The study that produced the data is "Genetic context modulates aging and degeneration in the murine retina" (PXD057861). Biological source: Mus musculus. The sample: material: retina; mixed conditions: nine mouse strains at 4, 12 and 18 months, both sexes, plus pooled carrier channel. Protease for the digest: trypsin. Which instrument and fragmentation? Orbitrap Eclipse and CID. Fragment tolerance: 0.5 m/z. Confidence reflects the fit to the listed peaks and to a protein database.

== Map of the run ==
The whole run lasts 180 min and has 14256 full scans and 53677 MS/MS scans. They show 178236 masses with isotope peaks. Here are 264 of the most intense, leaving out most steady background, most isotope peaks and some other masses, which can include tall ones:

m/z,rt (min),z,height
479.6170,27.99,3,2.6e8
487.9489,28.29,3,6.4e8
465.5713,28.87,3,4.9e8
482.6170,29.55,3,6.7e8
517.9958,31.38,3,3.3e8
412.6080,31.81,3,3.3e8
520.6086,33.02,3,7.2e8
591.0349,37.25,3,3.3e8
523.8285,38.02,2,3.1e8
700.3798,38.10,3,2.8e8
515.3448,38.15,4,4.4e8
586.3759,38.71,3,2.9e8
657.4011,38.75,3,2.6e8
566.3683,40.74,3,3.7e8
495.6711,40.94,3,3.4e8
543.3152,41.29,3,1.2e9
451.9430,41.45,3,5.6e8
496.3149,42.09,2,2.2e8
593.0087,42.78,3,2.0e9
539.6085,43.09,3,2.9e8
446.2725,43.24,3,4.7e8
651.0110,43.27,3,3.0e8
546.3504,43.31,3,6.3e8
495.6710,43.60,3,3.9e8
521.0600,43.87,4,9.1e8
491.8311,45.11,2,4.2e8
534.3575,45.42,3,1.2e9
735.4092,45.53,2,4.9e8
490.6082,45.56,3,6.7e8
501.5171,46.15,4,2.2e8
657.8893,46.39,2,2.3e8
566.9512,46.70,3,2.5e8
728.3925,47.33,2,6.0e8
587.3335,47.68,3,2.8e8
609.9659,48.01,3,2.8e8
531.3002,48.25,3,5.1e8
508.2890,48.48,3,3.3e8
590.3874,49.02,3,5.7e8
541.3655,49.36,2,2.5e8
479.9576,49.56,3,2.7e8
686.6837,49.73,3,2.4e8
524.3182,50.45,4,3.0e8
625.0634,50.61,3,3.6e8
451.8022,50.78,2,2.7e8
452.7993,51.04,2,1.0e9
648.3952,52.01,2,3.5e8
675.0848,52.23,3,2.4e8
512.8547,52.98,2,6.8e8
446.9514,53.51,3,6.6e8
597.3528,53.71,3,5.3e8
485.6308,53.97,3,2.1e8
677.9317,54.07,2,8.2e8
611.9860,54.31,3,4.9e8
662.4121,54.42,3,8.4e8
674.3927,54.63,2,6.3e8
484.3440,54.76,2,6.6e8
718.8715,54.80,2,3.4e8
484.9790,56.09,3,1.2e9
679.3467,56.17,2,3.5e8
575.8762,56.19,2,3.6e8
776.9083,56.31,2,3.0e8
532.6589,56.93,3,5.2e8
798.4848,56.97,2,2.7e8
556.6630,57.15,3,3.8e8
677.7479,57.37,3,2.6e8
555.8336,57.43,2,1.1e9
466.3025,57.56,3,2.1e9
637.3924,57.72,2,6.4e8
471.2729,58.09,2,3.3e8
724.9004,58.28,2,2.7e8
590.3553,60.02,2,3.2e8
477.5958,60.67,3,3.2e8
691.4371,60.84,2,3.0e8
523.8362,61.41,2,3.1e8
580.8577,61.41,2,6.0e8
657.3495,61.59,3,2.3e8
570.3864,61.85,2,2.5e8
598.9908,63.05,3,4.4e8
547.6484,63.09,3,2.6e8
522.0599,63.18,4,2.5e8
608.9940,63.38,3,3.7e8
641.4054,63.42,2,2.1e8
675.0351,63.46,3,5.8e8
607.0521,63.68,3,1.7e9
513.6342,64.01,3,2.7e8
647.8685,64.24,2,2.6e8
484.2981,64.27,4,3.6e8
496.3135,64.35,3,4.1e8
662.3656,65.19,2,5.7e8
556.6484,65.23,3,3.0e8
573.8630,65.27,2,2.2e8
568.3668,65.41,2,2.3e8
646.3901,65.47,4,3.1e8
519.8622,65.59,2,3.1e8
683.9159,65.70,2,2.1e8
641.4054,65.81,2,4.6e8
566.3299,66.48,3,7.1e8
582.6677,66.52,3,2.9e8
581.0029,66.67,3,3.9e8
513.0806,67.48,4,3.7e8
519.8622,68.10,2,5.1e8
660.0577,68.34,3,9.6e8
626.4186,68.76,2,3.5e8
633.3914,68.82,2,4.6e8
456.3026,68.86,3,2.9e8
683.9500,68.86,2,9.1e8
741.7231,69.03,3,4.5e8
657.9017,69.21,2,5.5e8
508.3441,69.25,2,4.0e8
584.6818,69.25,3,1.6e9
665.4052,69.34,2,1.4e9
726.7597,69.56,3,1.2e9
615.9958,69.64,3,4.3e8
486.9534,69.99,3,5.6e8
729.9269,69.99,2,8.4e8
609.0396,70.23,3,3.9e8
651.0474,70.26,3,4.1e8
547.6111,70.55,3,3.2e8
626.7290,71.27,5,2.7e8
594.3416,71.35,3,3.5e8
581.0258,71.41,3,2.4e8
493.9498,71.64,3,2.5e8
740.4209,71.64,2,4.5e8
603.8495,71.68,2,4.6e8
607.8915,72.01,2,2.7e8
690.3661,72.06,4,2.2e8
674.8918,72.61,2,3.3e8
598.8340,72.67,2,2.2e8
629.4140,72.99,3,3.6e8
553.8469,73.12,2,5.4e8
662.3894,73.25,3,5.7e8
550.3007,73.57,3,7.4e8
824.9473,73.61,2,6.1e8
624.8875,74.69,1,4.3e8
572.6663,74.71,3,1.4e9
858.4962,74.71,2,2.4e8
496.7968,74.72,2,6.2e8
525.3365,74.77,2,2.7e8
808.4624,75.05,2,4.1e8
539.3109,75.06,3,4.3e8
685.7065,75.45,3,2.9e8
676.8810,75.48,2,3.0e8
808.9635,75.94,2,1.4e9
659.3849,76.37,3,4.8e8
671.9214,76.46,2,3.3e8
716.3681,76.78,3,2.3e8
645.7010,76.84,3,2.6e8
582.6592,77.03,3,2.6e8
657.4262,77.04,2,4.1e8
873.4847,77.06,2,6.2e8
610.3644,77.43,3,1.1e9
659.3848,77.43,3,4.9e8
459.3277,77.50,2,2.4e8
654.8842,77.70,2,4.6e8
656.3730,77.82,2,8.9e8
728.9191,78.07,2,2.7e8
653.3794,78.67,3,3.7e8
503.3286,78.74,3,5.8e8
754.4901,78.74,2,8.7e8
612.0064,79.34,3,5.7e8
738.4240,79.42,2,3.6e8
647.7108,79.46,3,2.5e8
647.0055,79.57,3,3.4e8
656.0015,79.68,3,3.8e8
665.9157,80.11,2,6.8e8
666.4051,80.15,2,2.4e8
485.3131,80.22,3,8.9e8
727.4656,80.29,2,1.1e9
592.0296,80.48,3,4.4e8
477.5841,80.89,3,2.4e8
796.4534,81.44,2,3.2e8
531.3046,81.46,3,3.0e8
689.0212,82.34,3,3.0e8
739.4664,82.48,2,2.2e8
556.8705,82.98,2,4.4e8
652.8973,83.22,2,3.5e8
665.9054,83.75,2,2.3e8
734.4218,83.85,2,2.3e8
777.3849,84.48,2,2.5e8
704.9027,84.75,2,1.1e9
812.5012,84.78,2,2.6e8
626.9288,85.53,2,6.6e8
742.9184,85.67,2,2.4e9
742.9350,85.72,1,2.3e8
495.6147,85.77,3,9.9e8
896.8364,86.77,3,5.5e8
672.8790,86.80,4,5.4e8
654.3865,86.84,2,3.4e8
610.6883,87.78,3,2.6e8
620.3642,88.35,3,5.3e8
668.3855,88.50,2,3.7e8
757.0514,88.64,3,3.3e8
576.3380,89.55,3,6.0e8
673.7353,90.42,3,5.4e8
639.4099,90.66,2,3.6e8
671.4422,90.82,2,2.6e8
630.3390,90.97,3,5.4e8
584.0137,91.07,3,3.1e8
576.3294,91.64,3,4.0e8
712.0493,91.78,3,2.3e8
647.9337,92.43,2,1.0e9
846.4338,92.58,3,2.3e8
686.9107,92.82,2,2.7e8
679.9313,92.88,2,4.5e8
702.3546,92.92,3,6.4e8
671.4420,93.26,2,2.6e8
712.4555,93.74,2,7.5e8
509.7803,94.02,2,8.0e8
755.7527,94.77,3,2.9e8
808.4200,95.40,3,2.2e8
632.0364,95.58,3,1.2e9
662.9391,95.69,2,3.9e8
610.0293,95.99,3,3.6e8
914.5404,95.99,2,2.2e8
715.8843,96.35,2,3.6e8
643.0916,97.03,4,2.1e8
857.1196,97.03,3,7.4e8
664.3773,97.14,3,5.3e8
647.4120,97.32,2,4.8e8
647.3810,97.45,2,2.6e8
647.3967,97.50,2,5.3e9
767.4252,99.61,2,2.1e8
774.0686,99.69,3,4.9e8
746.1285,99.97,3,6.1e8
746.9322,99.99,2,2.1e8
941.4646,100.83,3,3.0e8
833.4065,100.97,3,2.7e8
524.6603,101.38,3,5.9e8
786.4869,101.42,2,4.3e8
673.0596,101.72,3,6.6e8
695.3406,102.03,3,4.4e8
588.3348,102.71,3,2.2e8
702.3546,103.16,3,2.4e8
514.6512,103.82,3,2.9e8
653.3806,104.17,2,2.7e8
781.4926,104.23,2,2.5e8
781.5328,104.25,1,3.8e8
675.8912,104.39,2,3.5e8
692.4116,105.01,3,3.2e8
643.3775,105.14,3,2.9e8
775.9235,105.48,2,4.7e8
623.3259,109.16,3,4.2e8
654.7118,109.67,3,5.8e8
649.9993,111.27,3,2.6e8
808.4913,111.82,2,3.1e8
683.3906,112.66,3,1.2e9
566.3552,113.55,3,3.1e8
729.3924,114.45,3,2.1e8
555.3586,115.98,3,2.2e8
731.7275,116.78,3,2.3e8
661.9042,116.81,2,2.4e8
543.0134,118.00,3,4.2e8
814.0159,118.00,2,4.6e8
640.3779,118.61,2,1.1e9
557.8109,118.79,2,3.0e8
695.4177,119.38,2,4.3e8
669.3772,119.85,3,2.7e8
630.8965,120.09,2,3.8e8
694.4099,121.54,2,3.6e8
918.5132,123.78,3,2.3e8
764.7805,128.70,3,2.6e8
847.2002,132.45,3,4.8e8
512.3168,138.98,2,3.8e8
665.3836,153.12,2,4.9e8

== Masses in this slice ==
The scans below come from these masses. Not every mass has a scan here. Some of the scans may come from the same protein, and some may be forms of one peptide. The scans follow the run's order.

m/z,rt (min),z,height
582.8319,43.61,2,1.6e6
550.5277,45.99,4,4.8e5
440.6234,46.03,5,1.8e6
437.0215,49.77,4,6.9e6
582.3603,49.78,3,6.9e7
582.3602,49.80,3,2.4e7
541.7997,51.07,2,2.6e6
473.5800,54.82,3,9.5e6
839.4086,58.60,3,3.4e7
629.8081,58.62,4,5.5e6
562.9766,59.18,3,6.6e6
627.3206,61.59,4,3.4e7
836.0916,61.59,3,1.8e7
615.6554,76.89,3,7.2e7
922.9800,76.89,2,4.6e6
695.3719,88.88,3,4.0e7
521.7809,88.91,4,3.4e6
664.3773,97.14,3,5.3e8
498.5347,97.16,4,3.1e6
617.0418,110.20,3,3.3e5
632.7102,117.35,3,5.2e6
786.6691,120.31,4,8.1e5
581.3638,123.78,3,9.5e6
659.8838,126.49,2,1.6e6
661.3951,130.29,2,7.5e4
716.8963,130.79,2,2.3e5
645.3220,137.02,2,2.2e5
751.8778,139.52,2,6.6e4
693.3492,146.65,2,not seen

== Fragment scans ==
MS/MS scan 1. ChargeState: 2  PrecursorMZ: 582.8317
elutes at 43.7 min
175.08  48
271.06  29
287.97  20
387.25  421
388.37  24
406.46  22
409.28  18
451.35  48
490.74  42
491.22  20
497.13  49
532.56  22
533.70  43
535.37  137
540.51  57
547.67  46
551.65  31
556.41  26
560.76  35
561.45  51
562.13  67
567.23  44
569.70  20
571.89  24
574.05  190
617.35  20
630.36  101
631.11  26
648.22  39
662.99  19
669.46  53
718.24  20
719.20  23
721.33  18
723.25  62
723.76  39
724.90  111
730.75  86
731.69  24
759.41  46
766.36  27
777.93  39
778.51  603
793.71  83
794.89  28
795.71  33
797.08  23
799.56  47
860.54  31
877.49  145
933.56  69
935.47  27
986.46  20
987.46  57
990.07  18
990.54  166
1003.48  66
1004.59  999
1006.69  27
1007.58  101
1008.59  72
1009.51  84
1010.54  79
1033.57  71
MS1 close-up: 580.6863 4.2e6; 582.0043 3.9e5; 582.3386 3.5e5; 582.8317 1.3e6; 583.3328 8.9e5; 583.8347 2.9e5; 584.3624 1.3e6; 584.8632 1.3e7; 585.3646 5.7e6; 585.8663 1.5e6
Possible sequences:
1. [TMTpro]-TEQDVLR [99%]
Labelled peaks: 175.08 = y(1), 387.25 = y(3), 388.37 = y(3) 13C, 535.37 = b(2), 574.05 = precursor-18^2+, 630.36 = y(5), 759.41 = y(6), 778.51 = b(4), 860.54 = b(5)-17, 877.49 = b(5), 990.54 = b(6)

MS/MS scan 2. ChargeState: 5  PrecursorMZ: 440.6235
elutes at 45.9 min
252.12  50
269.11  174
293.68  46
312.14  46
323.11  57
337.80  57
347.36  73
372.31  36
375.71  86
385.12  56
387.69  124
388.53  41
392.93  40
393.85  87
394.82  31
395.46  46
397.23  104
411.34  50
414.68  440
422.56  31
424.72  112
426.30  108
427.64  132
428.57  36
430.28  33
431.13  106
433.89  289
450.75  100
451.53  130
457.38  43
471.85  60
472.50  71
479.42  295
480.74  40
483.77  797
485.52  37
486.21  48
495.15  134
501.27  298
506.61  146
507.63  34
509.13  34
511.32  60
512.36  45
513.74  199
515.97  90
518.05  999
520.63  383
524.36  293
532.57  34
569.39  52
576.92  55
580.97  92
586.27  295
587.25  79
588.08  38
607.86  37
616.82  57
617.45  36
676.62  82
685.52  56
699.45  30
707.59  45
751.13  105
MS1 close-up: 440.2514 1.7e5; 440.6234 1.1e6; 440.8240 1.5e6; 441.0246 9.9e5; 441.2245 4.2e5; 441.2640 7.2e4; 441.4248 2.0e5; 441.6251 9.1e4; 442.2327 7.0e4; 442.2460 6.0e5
Possible sequences:
1. [TMTpro]-MHESLHLFNSIC[Carbamidomethyl]NHR [99%]
Labelled peaks: 312.14 = y(2), 387.69 = y(9)^3+, 393.85 = y(6)^2+, 426.30 = y(3), 450.75 = y(7)^2+, 501.27 = b(10)^3+, 520.63 = b(6)^2+, 524.36 = y(8)^2+, 580.97 = y(9)^2+, 586.27 = y(4), 587.25 = y(4) 13C, 699.45 = y(5), 751.13 = b(10)^2+

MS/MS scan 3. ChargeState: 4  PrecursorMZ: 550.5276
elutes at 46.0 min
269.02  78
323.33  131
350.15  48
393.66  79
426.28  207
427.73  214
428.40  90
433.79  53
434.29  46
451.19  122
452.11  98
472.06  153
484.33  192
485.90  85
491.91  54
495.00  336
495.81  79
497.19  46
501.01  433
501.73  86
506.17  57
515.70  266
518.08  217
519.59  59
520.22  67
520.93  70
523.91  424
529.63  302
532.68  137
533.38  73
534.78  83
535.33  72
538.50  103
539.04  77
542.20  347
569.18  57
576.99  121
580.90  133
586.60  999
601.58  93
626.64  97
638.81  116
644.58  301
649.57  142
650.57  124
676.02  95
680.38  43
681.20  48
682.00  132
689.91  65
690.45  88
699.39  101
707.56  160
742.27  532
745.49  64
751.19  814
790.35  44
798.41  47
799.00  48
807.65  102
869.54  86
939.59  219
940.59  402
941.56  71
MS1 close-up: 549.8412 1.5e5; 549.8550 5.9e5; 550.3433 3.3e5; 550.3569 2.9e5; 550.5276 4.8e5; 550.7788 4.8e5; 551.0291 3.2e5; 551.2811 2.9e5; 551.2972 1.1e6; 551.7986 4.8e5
Same neutral mass as scan 2, in a different charge state and at about the same time. The peaks in common include scan 2's b(10)^2+, b(10)^3+, y(3), y(5), y(6)^2+, y(7)^2+ and y(9)^2+.
Possible sequences:
1. [TMTpro]-MHESLHLFNSIC[Carbamidomethyl]NHR [99%]
Labelled peaks: 393.66 = y(6)^2+, 426.28 = y(3), 451.19 = y(7)^2+, 472.06 = b(9)^3+, 501.01 = b(10)^3+, 569.18 = y(4)-17, 576.99 = b(7)^2+, 580.90 = y(9)^2+, 649.57 = y(10)^2+, 699.39 = y(5), 707.56 = b(9)^2+, 751.19 = b(10)^2+, 807.65 = b(11)^2+

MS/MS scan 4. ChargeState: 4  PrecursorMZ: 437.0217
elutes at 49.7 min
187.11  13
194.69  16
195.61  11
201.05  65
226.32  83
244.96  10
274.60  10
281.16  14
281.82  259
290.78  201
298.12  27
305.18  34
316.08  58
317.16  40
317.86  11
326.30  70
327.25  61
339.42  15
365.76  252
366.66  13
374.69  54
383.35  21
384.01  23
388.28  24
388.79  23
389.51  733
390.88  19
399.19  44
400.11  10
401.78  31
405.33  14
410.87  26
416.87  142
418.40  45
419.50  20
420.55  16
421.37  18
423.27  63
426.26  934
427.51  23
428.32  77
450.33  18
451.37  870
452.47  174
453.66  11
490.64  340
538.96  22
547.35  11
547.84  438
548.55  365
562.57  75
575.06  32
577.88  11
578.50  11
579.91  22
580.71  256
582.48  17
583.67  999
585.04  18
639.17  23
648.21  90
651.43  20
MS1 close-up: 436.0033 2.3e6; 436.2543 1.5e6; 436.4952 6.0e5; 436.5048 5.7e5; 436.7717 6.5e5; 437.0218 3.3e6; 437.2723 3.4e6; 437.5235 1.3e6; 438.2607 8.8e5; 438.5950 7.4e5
Possible sequences:
1. [TMTpro]-LK[TMTpro]EDAEK[TMTpro] [95%]
Labelled peaks: 226.32 = y(1)^2+, 290.78 = y(2)^2+, 384.01 = y(4)^2+, 418.40 = b(1), 426.26 = b(2)^2+, 451.37 = y(1), 452.47 = y(1) 13C, 490.64 = b(3)^2+, 547.84 = b(4)^2+, 580.71 = y(2), 583.67 = b(5)^2+, 648.21 = b(6)^2+

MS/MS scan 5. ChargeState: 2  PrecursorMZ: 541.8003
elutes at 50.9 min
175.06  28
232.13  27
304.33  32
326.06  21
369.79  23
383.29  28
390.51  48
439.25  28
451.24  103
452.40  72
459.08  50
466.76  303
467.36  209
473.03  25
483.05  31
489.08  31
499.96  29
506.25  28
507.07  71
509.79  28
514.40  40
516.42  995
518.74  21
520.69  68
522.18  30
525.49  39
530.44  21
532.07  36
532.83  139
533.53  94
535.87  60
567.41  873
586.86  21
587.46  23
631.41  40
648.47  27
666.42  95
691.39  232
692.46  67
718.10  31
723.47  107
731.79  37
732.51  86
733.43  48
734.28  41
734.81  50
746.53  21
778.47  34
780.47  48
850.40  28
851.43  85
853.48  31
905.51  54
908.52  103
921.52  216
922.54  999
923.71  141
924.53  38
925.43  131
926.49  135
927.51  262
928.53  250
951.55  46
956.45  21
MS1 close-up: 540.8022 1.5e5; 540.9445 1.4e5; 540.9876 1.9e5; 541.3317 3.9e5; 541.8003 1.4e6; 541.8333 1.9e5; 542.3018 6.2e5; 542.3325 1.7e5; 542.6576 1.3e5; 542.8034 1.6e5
Possible sequences:
1. [TMTpro]-FDVGGQR [98%]
Labelled peaks: 452.40 = b(1), 516.42 = y(5), 532.83 = precursor-18^2+, 567.41 = b(2), 631.41 = y(6), 648.47 = b(3)-18, 666.42 = b(3), 723.47 = b(4), 780.47 = b(5), 908.52 = b(6)

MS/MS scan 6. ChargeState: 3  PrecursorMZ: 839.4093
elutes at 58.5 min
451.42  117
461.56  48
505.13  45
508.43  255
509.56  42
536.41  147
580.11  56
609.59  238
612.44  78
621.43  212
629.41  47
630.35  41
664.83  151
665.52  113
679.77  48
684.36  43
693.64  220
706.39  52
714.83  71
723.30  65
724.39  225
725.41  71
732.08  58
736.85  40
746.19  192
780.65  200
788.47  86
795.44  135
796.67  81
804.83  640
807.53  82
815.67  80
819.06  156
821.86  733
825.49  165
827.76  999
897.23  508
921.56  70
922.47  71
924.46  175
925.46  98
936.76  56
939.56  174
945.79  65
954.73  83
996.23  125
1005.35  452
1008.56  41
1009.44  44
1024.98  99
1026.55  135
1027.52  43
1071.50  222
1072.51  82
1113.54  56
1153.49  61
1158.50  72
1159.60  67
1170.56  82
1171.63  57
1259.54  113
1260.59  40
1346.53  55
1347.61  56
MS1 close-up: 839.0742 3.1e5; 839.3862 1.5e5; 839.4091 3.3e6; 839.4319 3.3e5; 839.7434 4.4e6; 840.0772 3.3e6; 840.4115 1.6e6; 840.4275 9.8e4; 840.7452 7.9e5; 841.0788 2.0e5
Possible sequences:
1. [TMTpro]-SC[Carbamidomethyl]SGVEFSTSGSSNTDTGK[TMTpro] [99%]
Labelled peaks: 451.42 = y(1), 508.43 = y(2), 509.56 = y(2) 13C, 536.41 = b(7)^2+, 629.41 = y(10)^2+, 664.83 = b(10)-18^2+, 679.77 = y(11)^2+, 706.39 = y(4)-18, 723.30 = y(12)^2+, 724.39 = y(4), 725.41 = y(4) 13C, 736.85 = b(12)-18^2+, 746.19 = b(12)^2+, 780.65 = b(13)-18^2+, 795.44 = b(5), 807.53 = y(5)-18, 825.49 = y(5), 897.23 = b(15)^2+, 921.56 = y(6)-18, 922.47 = y(6)-17, 924.46 = b(6), 925.46 = b(6) 13C, 939.56 = y(6), 954.73 = b(16)^2+, 996.23 = b(17)-18^2+, 1005.35 = b(17)^2+, 1008.56 = y(7)-18, 1026.55 = y(7), 1027.52 = y(7) 13C, 1071.50 = b(7), 1072.51 = b(7) 13C, 1113.54 = y(8), 1158.50 = b(8), 1159.60 = b(8) 13C, 1170.56 = y(9), 1171.63 = y(9) 13C, 1259.54 = b(9), 1260.59 = b(9) 13C, 1346.53 = b(10), 1347.61 = b(10) 13C

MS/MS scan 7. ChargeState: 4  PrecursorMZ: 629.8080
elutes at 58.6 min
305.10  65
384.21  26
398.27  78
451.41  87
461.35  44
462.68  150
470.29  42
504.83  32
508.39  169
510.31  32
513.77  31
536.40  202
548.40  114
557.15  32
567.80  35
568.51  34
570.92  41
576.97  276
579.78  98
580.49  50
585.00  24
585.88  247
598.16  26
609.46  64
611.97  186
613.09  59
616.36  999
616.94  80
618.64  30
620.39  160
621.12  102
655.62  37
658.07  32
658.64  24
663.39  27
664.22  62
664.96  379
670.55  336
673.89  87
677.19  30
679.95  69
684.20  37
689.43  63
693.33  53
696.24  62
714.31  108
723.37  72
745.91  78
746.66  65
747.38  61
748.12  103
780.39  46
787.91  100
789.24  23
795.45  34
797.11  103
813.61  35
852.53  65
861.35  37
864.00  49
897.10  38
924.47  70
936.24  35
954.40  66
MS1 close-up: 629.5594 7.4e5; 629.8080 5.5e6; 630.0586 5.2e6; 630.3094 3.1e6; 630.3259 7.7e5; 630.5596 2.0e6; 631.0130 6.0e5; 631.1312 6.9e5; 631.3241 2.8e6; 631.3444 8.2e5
The same neutral mass as scan 6, at another charge and at about the same time. Shared peaks include that scan's b(5), b(6), b(7)^2+, y(1), y(2), y(11)^2+ and y(12)^2+.
Possible sequences:
1. [TMTpro]-SC[Carbamidomethyl]SGVEFSTSGSSNTDTGK[TMTpro] [99%]
Labelled peaks: 451.41 = y(1), 508.39 = y(2), 536.40 = b(7)^2+, 576.97 = y(9)-18^2+, 579.78 = b(8)^2+, 585.88 = y(9)^2+, 609.46 = y(3), 620.39 = y(10)-18^2+, 664.96 = b(10)-18^2+, 673.89 = b(10)^2+, 679.95 = y(11)^2+, 696.24 = b(4), 723.37 = y(12)^2+, 787.91 = y(13)-18^2+, 795.45 = b(5), 797.11 = y(13)^2+, 924.47 = b(6)

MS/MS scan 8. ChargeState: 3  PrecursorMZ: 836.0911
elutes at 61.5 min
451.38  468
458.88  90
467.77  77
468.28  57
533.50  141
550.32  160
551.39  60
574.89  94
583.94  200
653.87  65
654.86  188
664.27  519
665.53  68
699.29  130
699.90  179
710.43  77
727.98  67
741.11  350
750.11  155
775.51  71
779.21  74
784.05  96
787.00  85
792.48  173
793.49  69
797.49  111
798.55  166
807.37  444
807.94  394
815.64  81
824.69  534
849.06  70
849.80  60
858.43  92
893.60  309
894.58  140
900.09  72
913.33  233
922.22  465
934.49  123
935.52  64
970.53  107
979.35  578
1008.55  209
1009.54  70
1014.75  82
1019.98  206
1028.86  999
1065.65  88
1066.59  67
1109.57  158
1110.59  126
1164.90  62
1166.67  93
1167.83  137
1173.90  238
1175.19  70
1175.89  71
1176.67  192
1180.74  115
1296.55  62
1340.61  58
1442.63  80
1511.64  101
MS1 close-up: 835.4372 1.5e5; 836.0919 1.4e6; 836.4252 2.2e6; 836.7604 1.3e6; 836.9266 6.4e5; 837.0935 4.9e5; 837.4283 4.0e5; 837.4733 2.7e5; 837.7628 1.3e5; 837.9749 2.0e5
Possible sequences:
1. [TMTpro]-EIYSHMTC[Carbamidomethyl]ATDTQNVK[TMTpro] [99%]
Labelled peaks: 451.38 = y(1), 467.77 = b(5)^2+, 533.50 = b(6)^2+, 550.32 = y(2), 551.39 = y(2) 13C, 583.94 = b(7)^2+, 654.86 = b(8)-18^2+, 664.27 = y(3), 699.29 = b(9)^2+, 710.43 = b(3), 741.11 = b(10)-18^2+, 750.11 = b(10)^2+, 775.51 = y(4)-17, 787.00 = y(11)^2+, 792.48 = y(4), 793.49 = y(4) 13C, 797.49 = b(4), 798.55 = b(11)-18^2+, 807.37 = b(11)^2+, 849.06 = b(12)-18^2+, 893.60 = y(5), 894.58 = y(5) 13C, 922.22 = b(13)^2+, 934.49 = b(5), 935.52 = b(5) 13C, 979.35 = b(14)^2+, 1008.55 = y(6), 1009.54 = y(6) 13C, 1028.86 = b(15)^2+, 1065.65 = b(6), 1066.59 = b(6) 13C, 1109.57 = y(7), 1110.59 = y(7) 13C, 1166.67 = b(7), 1180.74 = y(8), 1340.61 = y(9)

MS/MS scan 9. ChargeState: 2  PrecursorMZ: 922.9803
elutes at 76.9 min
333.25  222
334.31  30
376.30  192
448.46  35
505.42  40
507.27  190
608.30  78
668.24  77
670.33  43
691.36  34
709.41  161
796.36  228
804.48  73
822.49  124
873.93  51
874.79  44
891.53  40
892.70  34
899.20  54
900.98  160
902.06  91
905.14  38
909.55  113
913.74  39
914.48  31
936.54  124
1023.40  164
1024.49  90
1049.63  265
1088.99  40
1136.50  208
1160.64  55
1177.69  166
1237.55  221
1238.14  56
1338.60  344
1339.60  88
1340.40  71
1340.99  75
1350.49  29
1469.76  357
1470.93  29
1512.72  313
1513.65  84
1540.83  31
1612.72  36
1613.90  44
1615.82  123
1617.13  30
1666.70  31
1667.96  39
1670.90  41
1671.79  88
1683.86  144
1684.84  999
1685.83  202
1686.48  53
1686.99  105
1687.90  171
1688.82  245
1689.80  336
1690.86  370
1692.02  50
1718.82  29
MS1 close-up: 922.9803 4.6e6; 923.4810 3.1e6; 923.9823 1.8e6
Possible sequences:
1. [TMTpro]-AMTTLNIQYGDSAR [99%]
Labelled peaks: 333.25 = y(3), 376.30 = b(1), 505.42 = y(5), 507.27 = b(2), 608.30 = b(3), 668.24 = y(6), 691.36 = b(4)-18, 709.41 = b(4), 796.36 = y(7), 804.48 = b(5)-18, 822.49 = b(5), 891.53 = y(8)-18, 909.55 = y(8), 936.54 = b(6), 1023.40 = y(9), 1024.49 = y(9) 13C, 1049.63 = b(7), 1136.50 = y(10), 1160.64 = b(8)-17, 1177.69 = b(8), 1237.55 = y(11), 1338.60 = y(12), 1339.60 = y(12) 13C, 1469.76 = y(13), 1470.93 = y(13) 13C, 1512.72 = b(11), 1513.65 = b(11) 13C, 1670.90 = b(13)

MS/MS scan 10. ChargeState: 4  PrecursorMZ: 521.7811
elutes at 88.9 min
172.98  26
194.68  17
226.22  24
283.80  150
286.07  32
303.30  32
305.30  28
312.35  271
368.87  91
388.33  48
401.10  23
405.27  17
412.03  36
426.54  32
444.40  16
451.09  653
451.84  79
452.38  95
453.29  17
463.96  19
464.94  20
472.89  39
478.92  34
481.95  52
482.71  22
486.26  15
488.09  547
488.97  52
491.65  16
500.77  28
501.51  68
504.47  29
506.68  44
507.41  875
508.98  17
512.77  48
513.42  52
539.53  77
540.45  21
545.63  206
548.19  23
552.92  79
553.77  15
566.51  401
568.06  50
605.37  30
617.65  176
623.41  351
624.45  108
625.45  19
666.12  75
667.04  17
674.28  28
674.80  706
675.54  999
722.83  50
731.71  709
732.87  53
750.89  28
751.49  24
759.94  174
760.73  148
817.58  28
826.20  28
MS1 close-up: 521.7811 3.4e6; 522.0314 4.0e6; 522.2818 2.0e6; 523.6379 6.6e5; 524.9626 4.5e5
Possible sequences:
1. [TMTpro]-VVHAFDMEDLGDK[TMTpro] [99%]
Labelled peaks: 283.80 = y(2)^2+, 312.35 = y(3)^2+, 368.87 = y(4)^2+, 451.09 = y(1), 552.92 = b(7)^2+, 566.51 = y(2), 617.65 = b(8)^2+, 623.41 = y(3), 624.45 = y(3) 13C, 674.80 = b(9)^2+, 731.71 = b(10)^2+, 759.94 = b(11)^2+, 817.58 = b(12)^2+

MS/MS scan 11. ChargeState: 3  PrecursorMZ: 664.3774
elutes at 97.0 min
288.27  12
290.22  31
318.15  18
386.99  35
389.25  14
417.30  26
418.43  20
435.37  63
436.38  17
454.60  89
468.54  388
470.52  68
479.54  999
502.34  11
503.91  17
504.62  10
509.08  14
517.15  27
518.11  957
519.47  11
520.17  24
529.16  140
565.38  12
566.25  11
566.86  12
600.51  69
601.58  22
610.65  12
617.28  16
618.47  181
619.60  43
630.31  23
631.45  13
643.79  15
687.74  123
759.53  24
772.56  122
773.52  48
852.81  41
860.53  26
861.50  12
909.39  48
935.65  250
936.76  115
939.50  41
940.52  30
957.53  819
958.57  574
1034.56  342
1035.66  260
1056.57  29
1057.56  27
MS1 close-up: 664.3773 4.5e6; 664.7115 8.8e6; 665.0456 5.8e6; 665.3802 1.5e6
Possible sequences:
1. [TMTpro]-LVTPGYVPTEQDVLR [99%]
Labelled peaks: 468.54 = b(6)^2+, 479.54 = y(8)^2+, 518.11 = b(7)^2+, 529.16 = y(9)^2+, 600.51 = b(3)-18, 601.58 = b(3)-18 13C, 618.47 = b(3), 619.60 = b(3) 13C, 687.74 = y(12)^2+, 759.53 = y(6), 772.56 = b(5), 773.52 = b(5) 13C, 860.53 = y(7), 861.50 = y(7) 13C, 935.65 = b(6), 936.76 = b(6) 13C, 939.50 = y(8)-18, 957.53 = y(8), 958.57 = y(8) 13C, 1034.56 = b(7), 1035.66 = b(7) 13C, 1056.57 = y(9)

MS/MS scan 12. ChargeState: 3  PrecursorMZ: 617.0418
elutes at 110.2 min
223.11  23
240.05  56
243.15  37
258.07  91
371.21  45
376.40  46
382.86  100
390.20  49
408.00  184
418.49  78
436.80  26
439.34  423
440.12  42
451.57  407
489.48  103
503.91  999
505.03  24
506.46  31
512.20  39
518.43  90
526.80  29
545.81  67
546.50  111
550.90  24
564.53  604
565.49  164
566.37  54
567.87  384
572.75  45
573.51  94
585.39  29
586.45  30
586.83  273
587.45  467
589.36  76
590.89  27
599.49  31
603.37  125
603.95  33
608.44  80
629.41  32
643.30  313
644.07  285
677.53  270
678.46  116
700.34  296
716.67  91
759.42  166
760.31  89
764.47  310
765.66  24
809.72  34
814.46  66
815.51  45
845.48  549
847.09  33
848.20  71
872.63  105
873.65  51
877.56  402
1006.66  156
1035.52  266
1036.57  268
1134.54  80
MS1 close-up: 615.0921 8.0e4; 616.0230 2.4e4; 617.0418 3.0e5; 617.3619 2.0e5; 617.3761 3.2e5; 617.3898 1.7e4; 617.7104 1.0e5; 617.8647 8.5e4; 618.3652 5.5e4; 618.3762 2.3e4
Possible sequences:
1. [TMTpro]-LPEDLYHLIK[TMTpro] [99%]
Labelled peaks: 408.00 = y(4)^2+, 418.49 = b(1), 436.80 = b(5)^2+, 451.57 = y(1), 489.48 = y(5)^2+, 518.43 = b(6)^2+, 545.81 = y(6)^2+, 564.53 = y(2), 565.49 = y(2) 13C, 586.83 = b(7)^2+, 603.37 = y(7)^2+, 643.30 = b(8)^2+, 677.53 = y(3), 678.46 = y(3) 13C, 700.34 = b(9)^2+, 716.67 = y(9)^2+, 759.42 = b(4), 760.31 = b(4) 13C, 814.46 = y(4), 815.51 = y(4) 13C, 872.63 = b(5), 873.65 = b(5) 13C, 1035.52 = b(6)

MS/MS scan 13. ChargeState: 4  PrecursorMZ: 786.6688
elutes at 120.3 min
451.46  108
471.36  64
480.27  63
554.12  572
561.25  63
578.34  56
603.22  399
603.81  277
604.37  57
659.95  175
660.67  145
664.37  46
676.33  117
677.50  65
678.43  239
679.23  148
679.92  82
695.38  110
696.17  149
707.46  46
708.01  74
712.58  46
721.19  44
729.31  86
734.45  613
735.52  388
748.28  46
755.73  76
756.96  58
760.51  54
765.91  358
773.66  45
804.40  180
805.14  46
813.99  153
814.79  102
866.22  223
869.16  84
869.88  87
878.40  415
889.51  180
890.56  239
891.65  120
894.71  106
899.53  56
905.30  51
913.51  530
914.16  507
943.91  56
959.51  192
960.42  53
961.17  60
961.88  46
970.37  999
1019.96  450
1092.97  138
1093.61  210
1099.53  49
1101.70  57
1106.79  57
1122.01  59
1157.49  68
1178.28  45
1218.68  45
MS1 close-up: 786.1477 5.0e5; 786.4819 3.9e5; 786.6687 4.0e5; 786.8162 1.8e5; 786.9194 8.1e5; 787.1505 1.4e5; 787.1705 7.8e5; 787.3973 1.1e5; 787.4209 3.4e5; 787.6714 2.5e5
Possible sequences:
1. [TMTpro]-LNSDPQFVLAQNVGTTHDLLDIC[Carbamidomethyl]LR [99%]
Labelled peaks: 561.25 = y(4), 659.95 = b(9)^2+, 676.33 = y(5), 677.50 = y(5) 13C, 707.46 = y(12)^2+, 729.31 = y(19)^3+, 734.45 = b(4), 804.40 = y(21)^3+, 813.99 = y(14)^2+, 866.22 = b(13)^2+, 869.16 = y(15)-18^2+, 878.40 = y(15)^2+, 894.71 = b(14)^2+, 913.51 = y(16)^2+, 959.51 = b(6), 960.42 = b(6) 13C, 970.37 = y(17)^2+, 1019.96 = y(18)^2+, 1092.97 = y(19)^2+, 1178.28 = b(19)^2+

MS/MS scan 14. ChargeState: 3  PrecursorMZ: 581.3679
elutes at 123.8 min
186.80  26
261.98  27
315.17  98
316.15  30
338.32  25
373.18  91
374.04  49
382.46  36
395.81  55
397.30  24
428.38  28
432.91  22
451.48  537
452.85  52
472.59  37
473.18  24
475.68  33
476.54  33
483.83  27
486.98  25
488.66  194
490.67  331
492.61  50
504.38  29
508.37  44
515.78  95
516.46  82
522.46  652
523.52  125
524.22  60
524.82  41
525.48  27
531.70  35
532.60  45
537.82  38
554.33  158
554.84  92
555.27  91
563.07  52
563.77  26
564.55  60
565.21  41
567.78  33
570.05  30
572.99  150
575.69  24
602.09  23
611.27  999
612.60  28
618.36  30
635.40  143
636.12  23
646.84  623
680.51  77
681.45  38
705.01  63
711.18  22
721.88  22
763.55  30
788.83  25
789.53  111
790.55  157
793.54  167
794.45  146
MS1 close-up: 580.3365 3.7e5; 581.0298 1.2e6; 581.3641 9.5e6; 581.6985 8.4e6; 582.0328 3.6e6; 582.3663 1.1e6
Possible sequences:
1. [TMTpro]-YVILWQLAK[TMTpro] [99%]
Labelled peaks: 382.46 = y(4)^2+, 451.48 = y(1), 490.67 = b(5)^2+, 504.38 = y(2)-18, 522.46 = y(2), 523.52 = y(2) 13C, 554.33 = b(6)^2+, 611.27 = b(7)^2+, 635.40 = y(3), 646.84 = b(8)^2+, 680.51 = b(3), 681.45 = b(3) 13C, 763.55 = y(4), 793.54 = b(4)

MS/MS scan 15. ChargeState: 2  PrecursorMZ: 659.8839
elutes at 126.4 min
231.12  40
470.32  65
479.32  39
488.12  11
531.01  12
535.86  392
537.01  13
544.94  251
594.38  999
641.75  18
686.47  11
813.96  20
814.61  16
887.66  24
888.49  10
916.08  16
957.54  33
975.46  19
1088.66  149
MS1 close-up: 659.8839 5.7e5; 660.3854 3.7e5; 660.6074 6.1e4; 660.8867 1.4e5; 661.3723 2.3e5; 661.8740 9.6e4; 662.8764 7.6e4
Possible sequences:
1. [TMTpro]-YFATTSIVL [90%]
Labelled peaks: 231.12 = y(2), 544.94 = b(7)^2+, 957.54 = b(6)-18, 975.46 = b(6), 1088.66 = b(7)

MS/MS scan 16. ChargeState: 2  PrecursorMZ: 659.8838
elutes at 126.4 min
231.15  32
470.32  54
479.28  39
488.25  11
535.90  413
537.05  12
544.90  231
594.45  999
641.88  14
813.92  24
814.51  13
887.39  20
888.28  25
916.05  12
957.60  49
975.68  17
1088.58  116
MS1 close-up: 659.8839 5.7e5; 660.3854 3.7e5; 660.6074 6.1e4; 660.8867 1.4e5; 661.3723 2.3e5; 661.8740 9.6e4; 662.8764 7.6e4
Same precursor as scan 15 and at about the same time. Shared peaks include scan 15's b(7), b(7)^2+ and y(2).
Possible sequences:
1. [TMTpro]-YFATTSIVL [90%]
Labelled peaks: 231.15 = y(2), 544.90 = b(7)^2+, 888.28 = b(5), 957.60 = b(6)-18, 1088.58 = b(7)

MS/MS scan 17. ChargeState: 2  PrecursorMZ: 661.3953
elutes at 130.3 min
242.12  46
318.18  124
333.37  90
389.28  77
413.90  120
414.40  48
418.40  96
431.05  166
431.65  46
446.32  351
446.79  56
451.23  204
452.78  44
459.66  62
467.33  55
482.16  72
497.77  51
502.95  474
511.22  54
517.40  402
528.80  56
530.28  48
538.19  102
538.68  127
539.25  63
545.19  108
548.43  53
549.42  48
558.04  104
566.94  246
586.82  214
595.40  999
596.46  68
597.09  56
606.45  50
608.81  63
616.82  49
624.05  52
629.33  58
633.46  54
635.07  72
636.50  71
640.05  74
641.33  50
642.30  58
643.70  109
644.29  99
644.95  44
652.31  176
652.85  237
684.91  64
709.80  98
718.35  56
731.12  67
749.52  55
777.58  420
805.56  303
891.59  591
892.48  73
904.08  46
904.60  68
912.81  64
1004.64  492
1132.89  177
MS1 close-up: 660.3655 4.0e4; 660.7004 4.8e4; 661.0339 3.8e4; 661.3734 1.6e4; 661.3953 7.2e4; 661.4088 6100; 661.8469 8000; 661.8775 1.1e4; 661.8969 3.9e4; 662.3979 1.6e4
Possible sequences:
1. [TMTpro]-LVFLNLQGN [99%]
Labelled peaks: 318.18 = y(3), 418.40 = b(1), 431.05 = y(4), 517.40 = b(2), 545.19 = y(5), 636.50 = a(3), 641.33 = y(6)-17, 652.31 = precursor-18^2+, 749.52 = a(4), 777.58 = b(4), 805.56 = y(7), 891.59 = b(5), 892.48 = b(5) 13C, 904.60 = y(8), 1004.64 = b(6), 1132.89 = b(7)

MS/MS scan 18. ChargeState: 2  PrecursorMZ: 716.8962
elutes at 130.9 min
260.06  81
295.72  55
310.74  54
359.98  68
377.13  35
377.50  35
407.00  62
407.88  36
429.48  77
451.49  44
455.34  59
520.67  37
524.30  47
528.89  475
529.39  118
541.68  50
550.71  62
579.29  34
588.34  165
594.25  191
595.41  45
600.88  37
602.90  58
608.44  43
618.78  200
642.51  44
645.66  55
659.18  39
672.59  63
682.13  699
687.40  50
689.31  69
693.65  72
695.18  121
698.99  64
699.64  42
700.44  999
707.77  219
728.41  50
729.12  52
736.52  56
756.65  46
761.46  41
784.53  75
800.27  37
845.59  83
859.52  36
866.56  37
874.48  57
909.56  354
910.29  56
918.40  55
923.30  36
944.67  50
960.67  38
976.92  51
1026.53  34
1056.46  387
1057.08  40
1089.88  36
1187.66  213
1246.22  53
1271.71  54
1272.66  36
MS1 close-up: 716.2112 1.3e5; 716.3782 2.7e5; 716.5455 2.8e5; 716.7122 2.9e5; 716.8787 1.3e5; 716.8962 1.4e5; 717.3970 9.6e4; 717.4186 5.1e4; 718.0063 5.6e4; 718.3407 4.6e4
Possible sequences:
1. [TMTpro]-ALVTGYFMQV [99%]
Labelled peaks: 377.13 = y(3), 524.30 = y(4), 588.34 = b(3), 687.40 = y(5), 689.31 = b(4), 707.77 = precursor-18^2+, 728.41 = b(5)-18, 845.59 = y(7), 909.56 = b(6), 1056.46 = b(7), 1187.66 = b(8)

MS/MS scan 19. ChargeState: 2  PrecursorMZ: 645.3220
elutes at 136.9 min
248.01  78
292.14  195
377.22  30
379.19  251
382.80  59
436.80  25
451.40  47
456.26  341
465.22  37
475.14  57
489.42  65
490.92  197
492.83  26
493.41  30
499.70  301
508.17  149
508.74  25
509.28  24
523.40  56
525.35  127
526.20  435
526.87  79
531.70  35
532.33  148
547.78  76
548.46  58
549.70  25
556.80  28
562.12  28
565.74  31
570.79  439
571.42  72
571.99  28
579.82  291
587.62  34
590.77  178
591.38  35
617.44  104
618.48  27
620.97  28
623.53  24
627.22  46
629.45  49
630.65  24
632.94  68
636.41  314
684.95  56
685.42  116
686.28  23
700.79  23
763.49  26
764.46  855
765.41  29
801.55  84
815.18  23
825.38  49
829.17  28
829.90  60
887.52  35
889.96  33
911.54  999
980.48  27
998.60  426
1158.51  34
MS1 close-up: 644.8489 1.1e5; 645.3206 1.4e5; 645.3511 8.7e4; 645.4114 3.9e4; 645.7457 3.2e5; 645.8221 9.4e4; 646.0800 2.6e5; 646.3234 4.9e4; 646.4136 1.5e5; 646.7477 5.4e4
Possible sequences:
1. [TMTpro]-C[Carbamidomethyl]WIFSC[Carbamidomethyl]L [98%]
Labelled peaks: 292.14 = y(2), 379.19 = y(3), 465.22 = b(1), 508.17 = y(4)-18, 526.20 = y(4), 636.41 = precursor-18^2+, 764.46 = b(3), 765.41 = b(3) 13C, 825.38 = y(6), 911.54 = b(4), 980.48 = b(5)-18, 998.60 = b(5), 1158.51 = b(6)

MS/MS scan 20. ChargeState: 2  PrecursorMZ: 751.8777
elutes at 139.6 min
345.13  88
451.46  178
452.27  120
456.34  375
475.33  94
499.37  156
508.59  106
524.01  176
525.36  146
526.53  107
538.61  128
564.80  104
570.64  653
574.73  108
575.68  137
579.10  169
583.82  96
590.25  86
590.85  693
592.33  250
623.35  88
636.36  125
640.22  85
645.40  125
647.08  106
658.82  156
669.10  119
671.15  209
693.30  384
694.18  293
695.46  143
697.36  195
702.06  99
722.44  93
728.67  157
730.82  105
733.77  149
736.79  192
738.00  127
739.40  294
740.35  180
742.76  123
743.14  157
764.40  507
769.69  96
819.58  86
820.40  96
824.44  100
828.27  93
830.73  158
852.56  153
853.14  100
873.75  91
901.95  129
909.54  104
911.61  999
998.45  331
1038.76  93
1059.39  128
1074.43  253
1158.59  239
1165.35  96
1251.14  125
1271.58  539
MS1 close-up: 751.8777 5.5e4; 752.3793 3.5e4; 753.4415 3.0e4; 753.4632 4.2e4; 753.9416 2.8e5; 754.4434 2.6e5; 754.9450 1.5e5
Relative to scan 19, this peptide measures about 213.11 Da heavier. Recurring here: scan 19's b(3), b(4), b(5) and b(6). Shifted by that mass: that scan's y(3) to 592.33 (y(5) here), y(4) to 739.40 (y(6) here).
Possible sequences:
1. [TMTpro]-C[Carbamidomethyl]WIFSC[Carbamidomethyl]LNV [99%]
Labelled peaks: 345.13 = y(3), 592.33 = y(5), 623.35 = a(2), 739.40 = y(6), 740.35 = y(6) 13C, 743.14 = precursor-18^2+, 764.40 = b(3), 852.56 = y(7), 911.61 = b(4), 998.45 = b(5), 1158.59 = b(6), 1271.58 = b(7)

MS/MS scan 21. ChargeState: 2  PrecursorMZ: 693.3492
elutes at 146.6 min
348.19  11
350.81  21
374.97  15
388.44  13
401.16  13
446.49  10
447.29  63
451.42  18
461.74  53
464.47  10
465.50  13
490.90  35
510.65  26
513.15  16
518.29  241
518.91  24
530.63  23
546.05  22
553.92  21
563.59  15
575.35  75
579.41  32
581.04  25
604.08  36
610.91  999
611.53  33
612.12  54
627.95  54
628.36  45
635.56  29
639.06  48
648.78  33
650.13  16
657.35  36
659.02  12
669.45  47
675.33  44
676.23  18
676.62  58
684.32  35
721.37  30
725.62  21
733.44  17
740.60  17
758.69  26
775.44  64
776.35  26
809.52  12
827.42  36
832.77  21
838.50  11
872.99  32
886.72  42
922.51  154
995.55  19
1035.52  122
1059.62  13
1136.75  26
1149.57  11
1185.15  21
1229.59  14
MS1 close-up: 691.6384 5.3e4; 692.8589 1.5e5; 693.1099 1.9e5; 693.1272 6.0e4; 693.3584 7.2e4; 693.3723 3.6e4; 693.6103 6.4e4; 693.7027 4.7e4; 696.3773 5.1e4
Possible sequences:
1. [TMTpro]-C[Carbamidomethyl]YFFLNAF [90%]
Labelled peaks: 447.29 = y(4)-17, 628.36 = b(2), 775.44 = b(3), 776.35 = b(3) 13C, 922.51 = b(4), 1035.52 = b(5), 1149.57 = b(6)

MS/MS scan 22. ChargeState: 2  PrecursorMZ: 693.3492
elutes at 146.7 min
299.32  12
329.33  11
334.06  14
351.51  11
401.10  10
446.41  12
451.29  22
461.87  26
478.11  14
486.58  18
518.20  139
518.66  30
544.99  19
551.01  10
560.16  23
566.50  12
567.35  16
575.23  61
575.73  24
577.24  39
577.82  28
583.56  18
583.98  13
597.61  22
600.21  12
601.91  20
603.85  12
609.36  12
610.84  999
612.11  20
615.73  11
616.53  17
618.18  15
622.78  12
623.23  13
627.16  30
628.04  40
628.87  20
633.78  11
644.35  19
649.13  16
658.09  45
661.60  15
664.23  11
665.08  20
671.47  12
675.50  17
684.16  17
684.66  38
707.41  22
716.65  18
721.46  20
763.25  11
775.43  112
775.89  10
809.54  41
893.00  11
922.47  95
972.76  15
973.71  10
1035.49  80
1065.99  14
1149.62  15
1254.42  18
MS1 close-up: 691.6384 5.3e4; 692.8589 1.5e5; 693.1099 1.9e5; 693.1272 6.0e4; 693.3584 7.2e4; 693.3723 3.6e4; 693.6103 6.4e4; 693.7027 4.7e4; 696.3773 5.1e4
Same precursor as scan 21 and at about the same time. Recurring here: that scan's b(2), b(3), b(4) and b(5).
Possible sequences:
1. [TMTpro]-C[Carbamidomethyl]YFFLNAF [95%]
Labelled peaks: 610.84 = y(5), 628.04 = b(2), 628.87 = b(2) 13C, 775.43 = b(3), 922.47 = b(4), 1035.49 = b(5)

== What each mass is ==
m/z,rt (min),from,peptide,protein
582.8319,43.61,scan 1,[TMTpro]-TEQDVLR,Gnat1
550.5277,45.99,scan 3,[TMTpro]-MHESLHLFNSIC[Carbamidomethyl]NHR,Gnat1
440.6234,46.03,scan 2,[TMTpro]-MHESLHLFNSIC[Carbamidomethyl]NHR,Gnat1
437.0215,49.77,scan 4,[TMTpro]-LK[TMTpro]EDAEK[TMTpro],Gnat1
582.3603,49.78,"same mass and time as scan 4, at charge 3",[TMTpro]-LK[TMTpro]EDAEK[TMTpro],Gnat1
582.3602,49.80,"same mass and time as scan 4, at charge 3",[TMTpro]-LK[TMTpro]EDAEK[TMTpro],Gnat1
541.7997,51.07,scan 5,[TMTpro]-FDVGGQR,Gnat1 (or a close relative)
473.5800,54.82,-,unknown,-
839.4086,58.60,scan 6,[TMTpro]-SC[Carbamidomethyl]SGVEFSTSGSSNTDTGK[TMTpro],Vdac2
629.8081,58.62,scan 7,[TMTpro]-SC[Carbamidomethyl]SGVEFSTSGSSNTDTGK[TMTpro],Vdac2
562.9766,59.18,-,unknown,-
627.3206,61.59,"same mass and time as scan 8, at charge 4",[TMTpro]-EIYSHMTC[Carbamidomethyl]ATDTQNVK[TMTpro],Gnat1 (or a close relative)
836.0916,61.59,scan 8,[TMTpro]-EIYSHMTC[Carbamidomethyl]ATDTQNVK[TMTpro],Gnat1 (or a close relative)
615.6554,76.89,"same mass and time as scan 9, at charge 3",[TMTpro]-AMTTLNIQYGDSAR,Gnat1
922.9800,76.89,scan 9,[TMTpro]-AMTTLNIQYGDSAR,Gnat1
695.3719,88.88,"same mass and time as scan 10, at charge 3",[TMTpro]-VVHAFDMEDLGDK[TMTpro],Cisd1
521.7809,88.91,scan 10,[TMTpro]-VVHAFDMEDLGDK[TMTpro],Cisd1
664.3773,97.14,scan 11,[TMTpro]-LVTPGYVPTEQDVLR,Gnat1
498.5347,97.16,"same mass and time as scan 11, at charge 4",[TMTpro]-LVTPGYVPTEQDVLR,Gnat1
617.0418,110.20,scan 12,[TMTpro]-LPEDLYHLIK[TMTpro],Rps13
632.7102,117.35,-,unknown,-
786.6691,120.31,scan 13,[TMTpro]-LNSDPQFVLAQNVGTTHDLLDIC[Carbamidomethyl]LR,Blmh
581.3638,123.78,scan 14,[TMTpro]-YVILWQLAK[TMTpro],Stag2
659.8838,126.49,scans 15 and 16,[TMTpro]-YFATTSIVL,Gnat1 (or a close relative)
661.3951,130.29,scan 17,[TMTpro]-LVFLNLQGN,Rabggta
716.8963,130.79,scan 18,[TMTpro]-ALVTGYFMQV,Dhx15
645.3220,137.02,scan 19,[TMTpro]-C[Carbamidomethyl]WIFSC[Carbamidomethyl]L,Blmh
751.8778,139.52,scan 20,[TMTpro]-C[Carbamidomethyl]WIFSC[Carbamidomethyl]LNV,Blmh
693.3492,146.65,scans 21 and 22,[TMTpro]-C[Carbamidomethyl]YFFLNAF,Blmh

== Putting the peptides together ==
- Scans 1, 2, 3, 4, 5, 8, 9, 11, 15 and 16: 8 peptides of Guanine nucleotide-binding protein G(t) subunit alpha-1 (Gnat1, P20612). These scans cover residues 19-25, 83-96, 158-172, 195-201, 239-262 and 314-329 of its 350 residues. 3 of the peptides could also come from a close relative.
- Scans 13, 19, 20, 21 and 22: 4 peptides of Bleomycin hydrolase (Blmh, Q8R016). These scans cover residues 18-42, 73-81 and 111-118 of its 455 residues.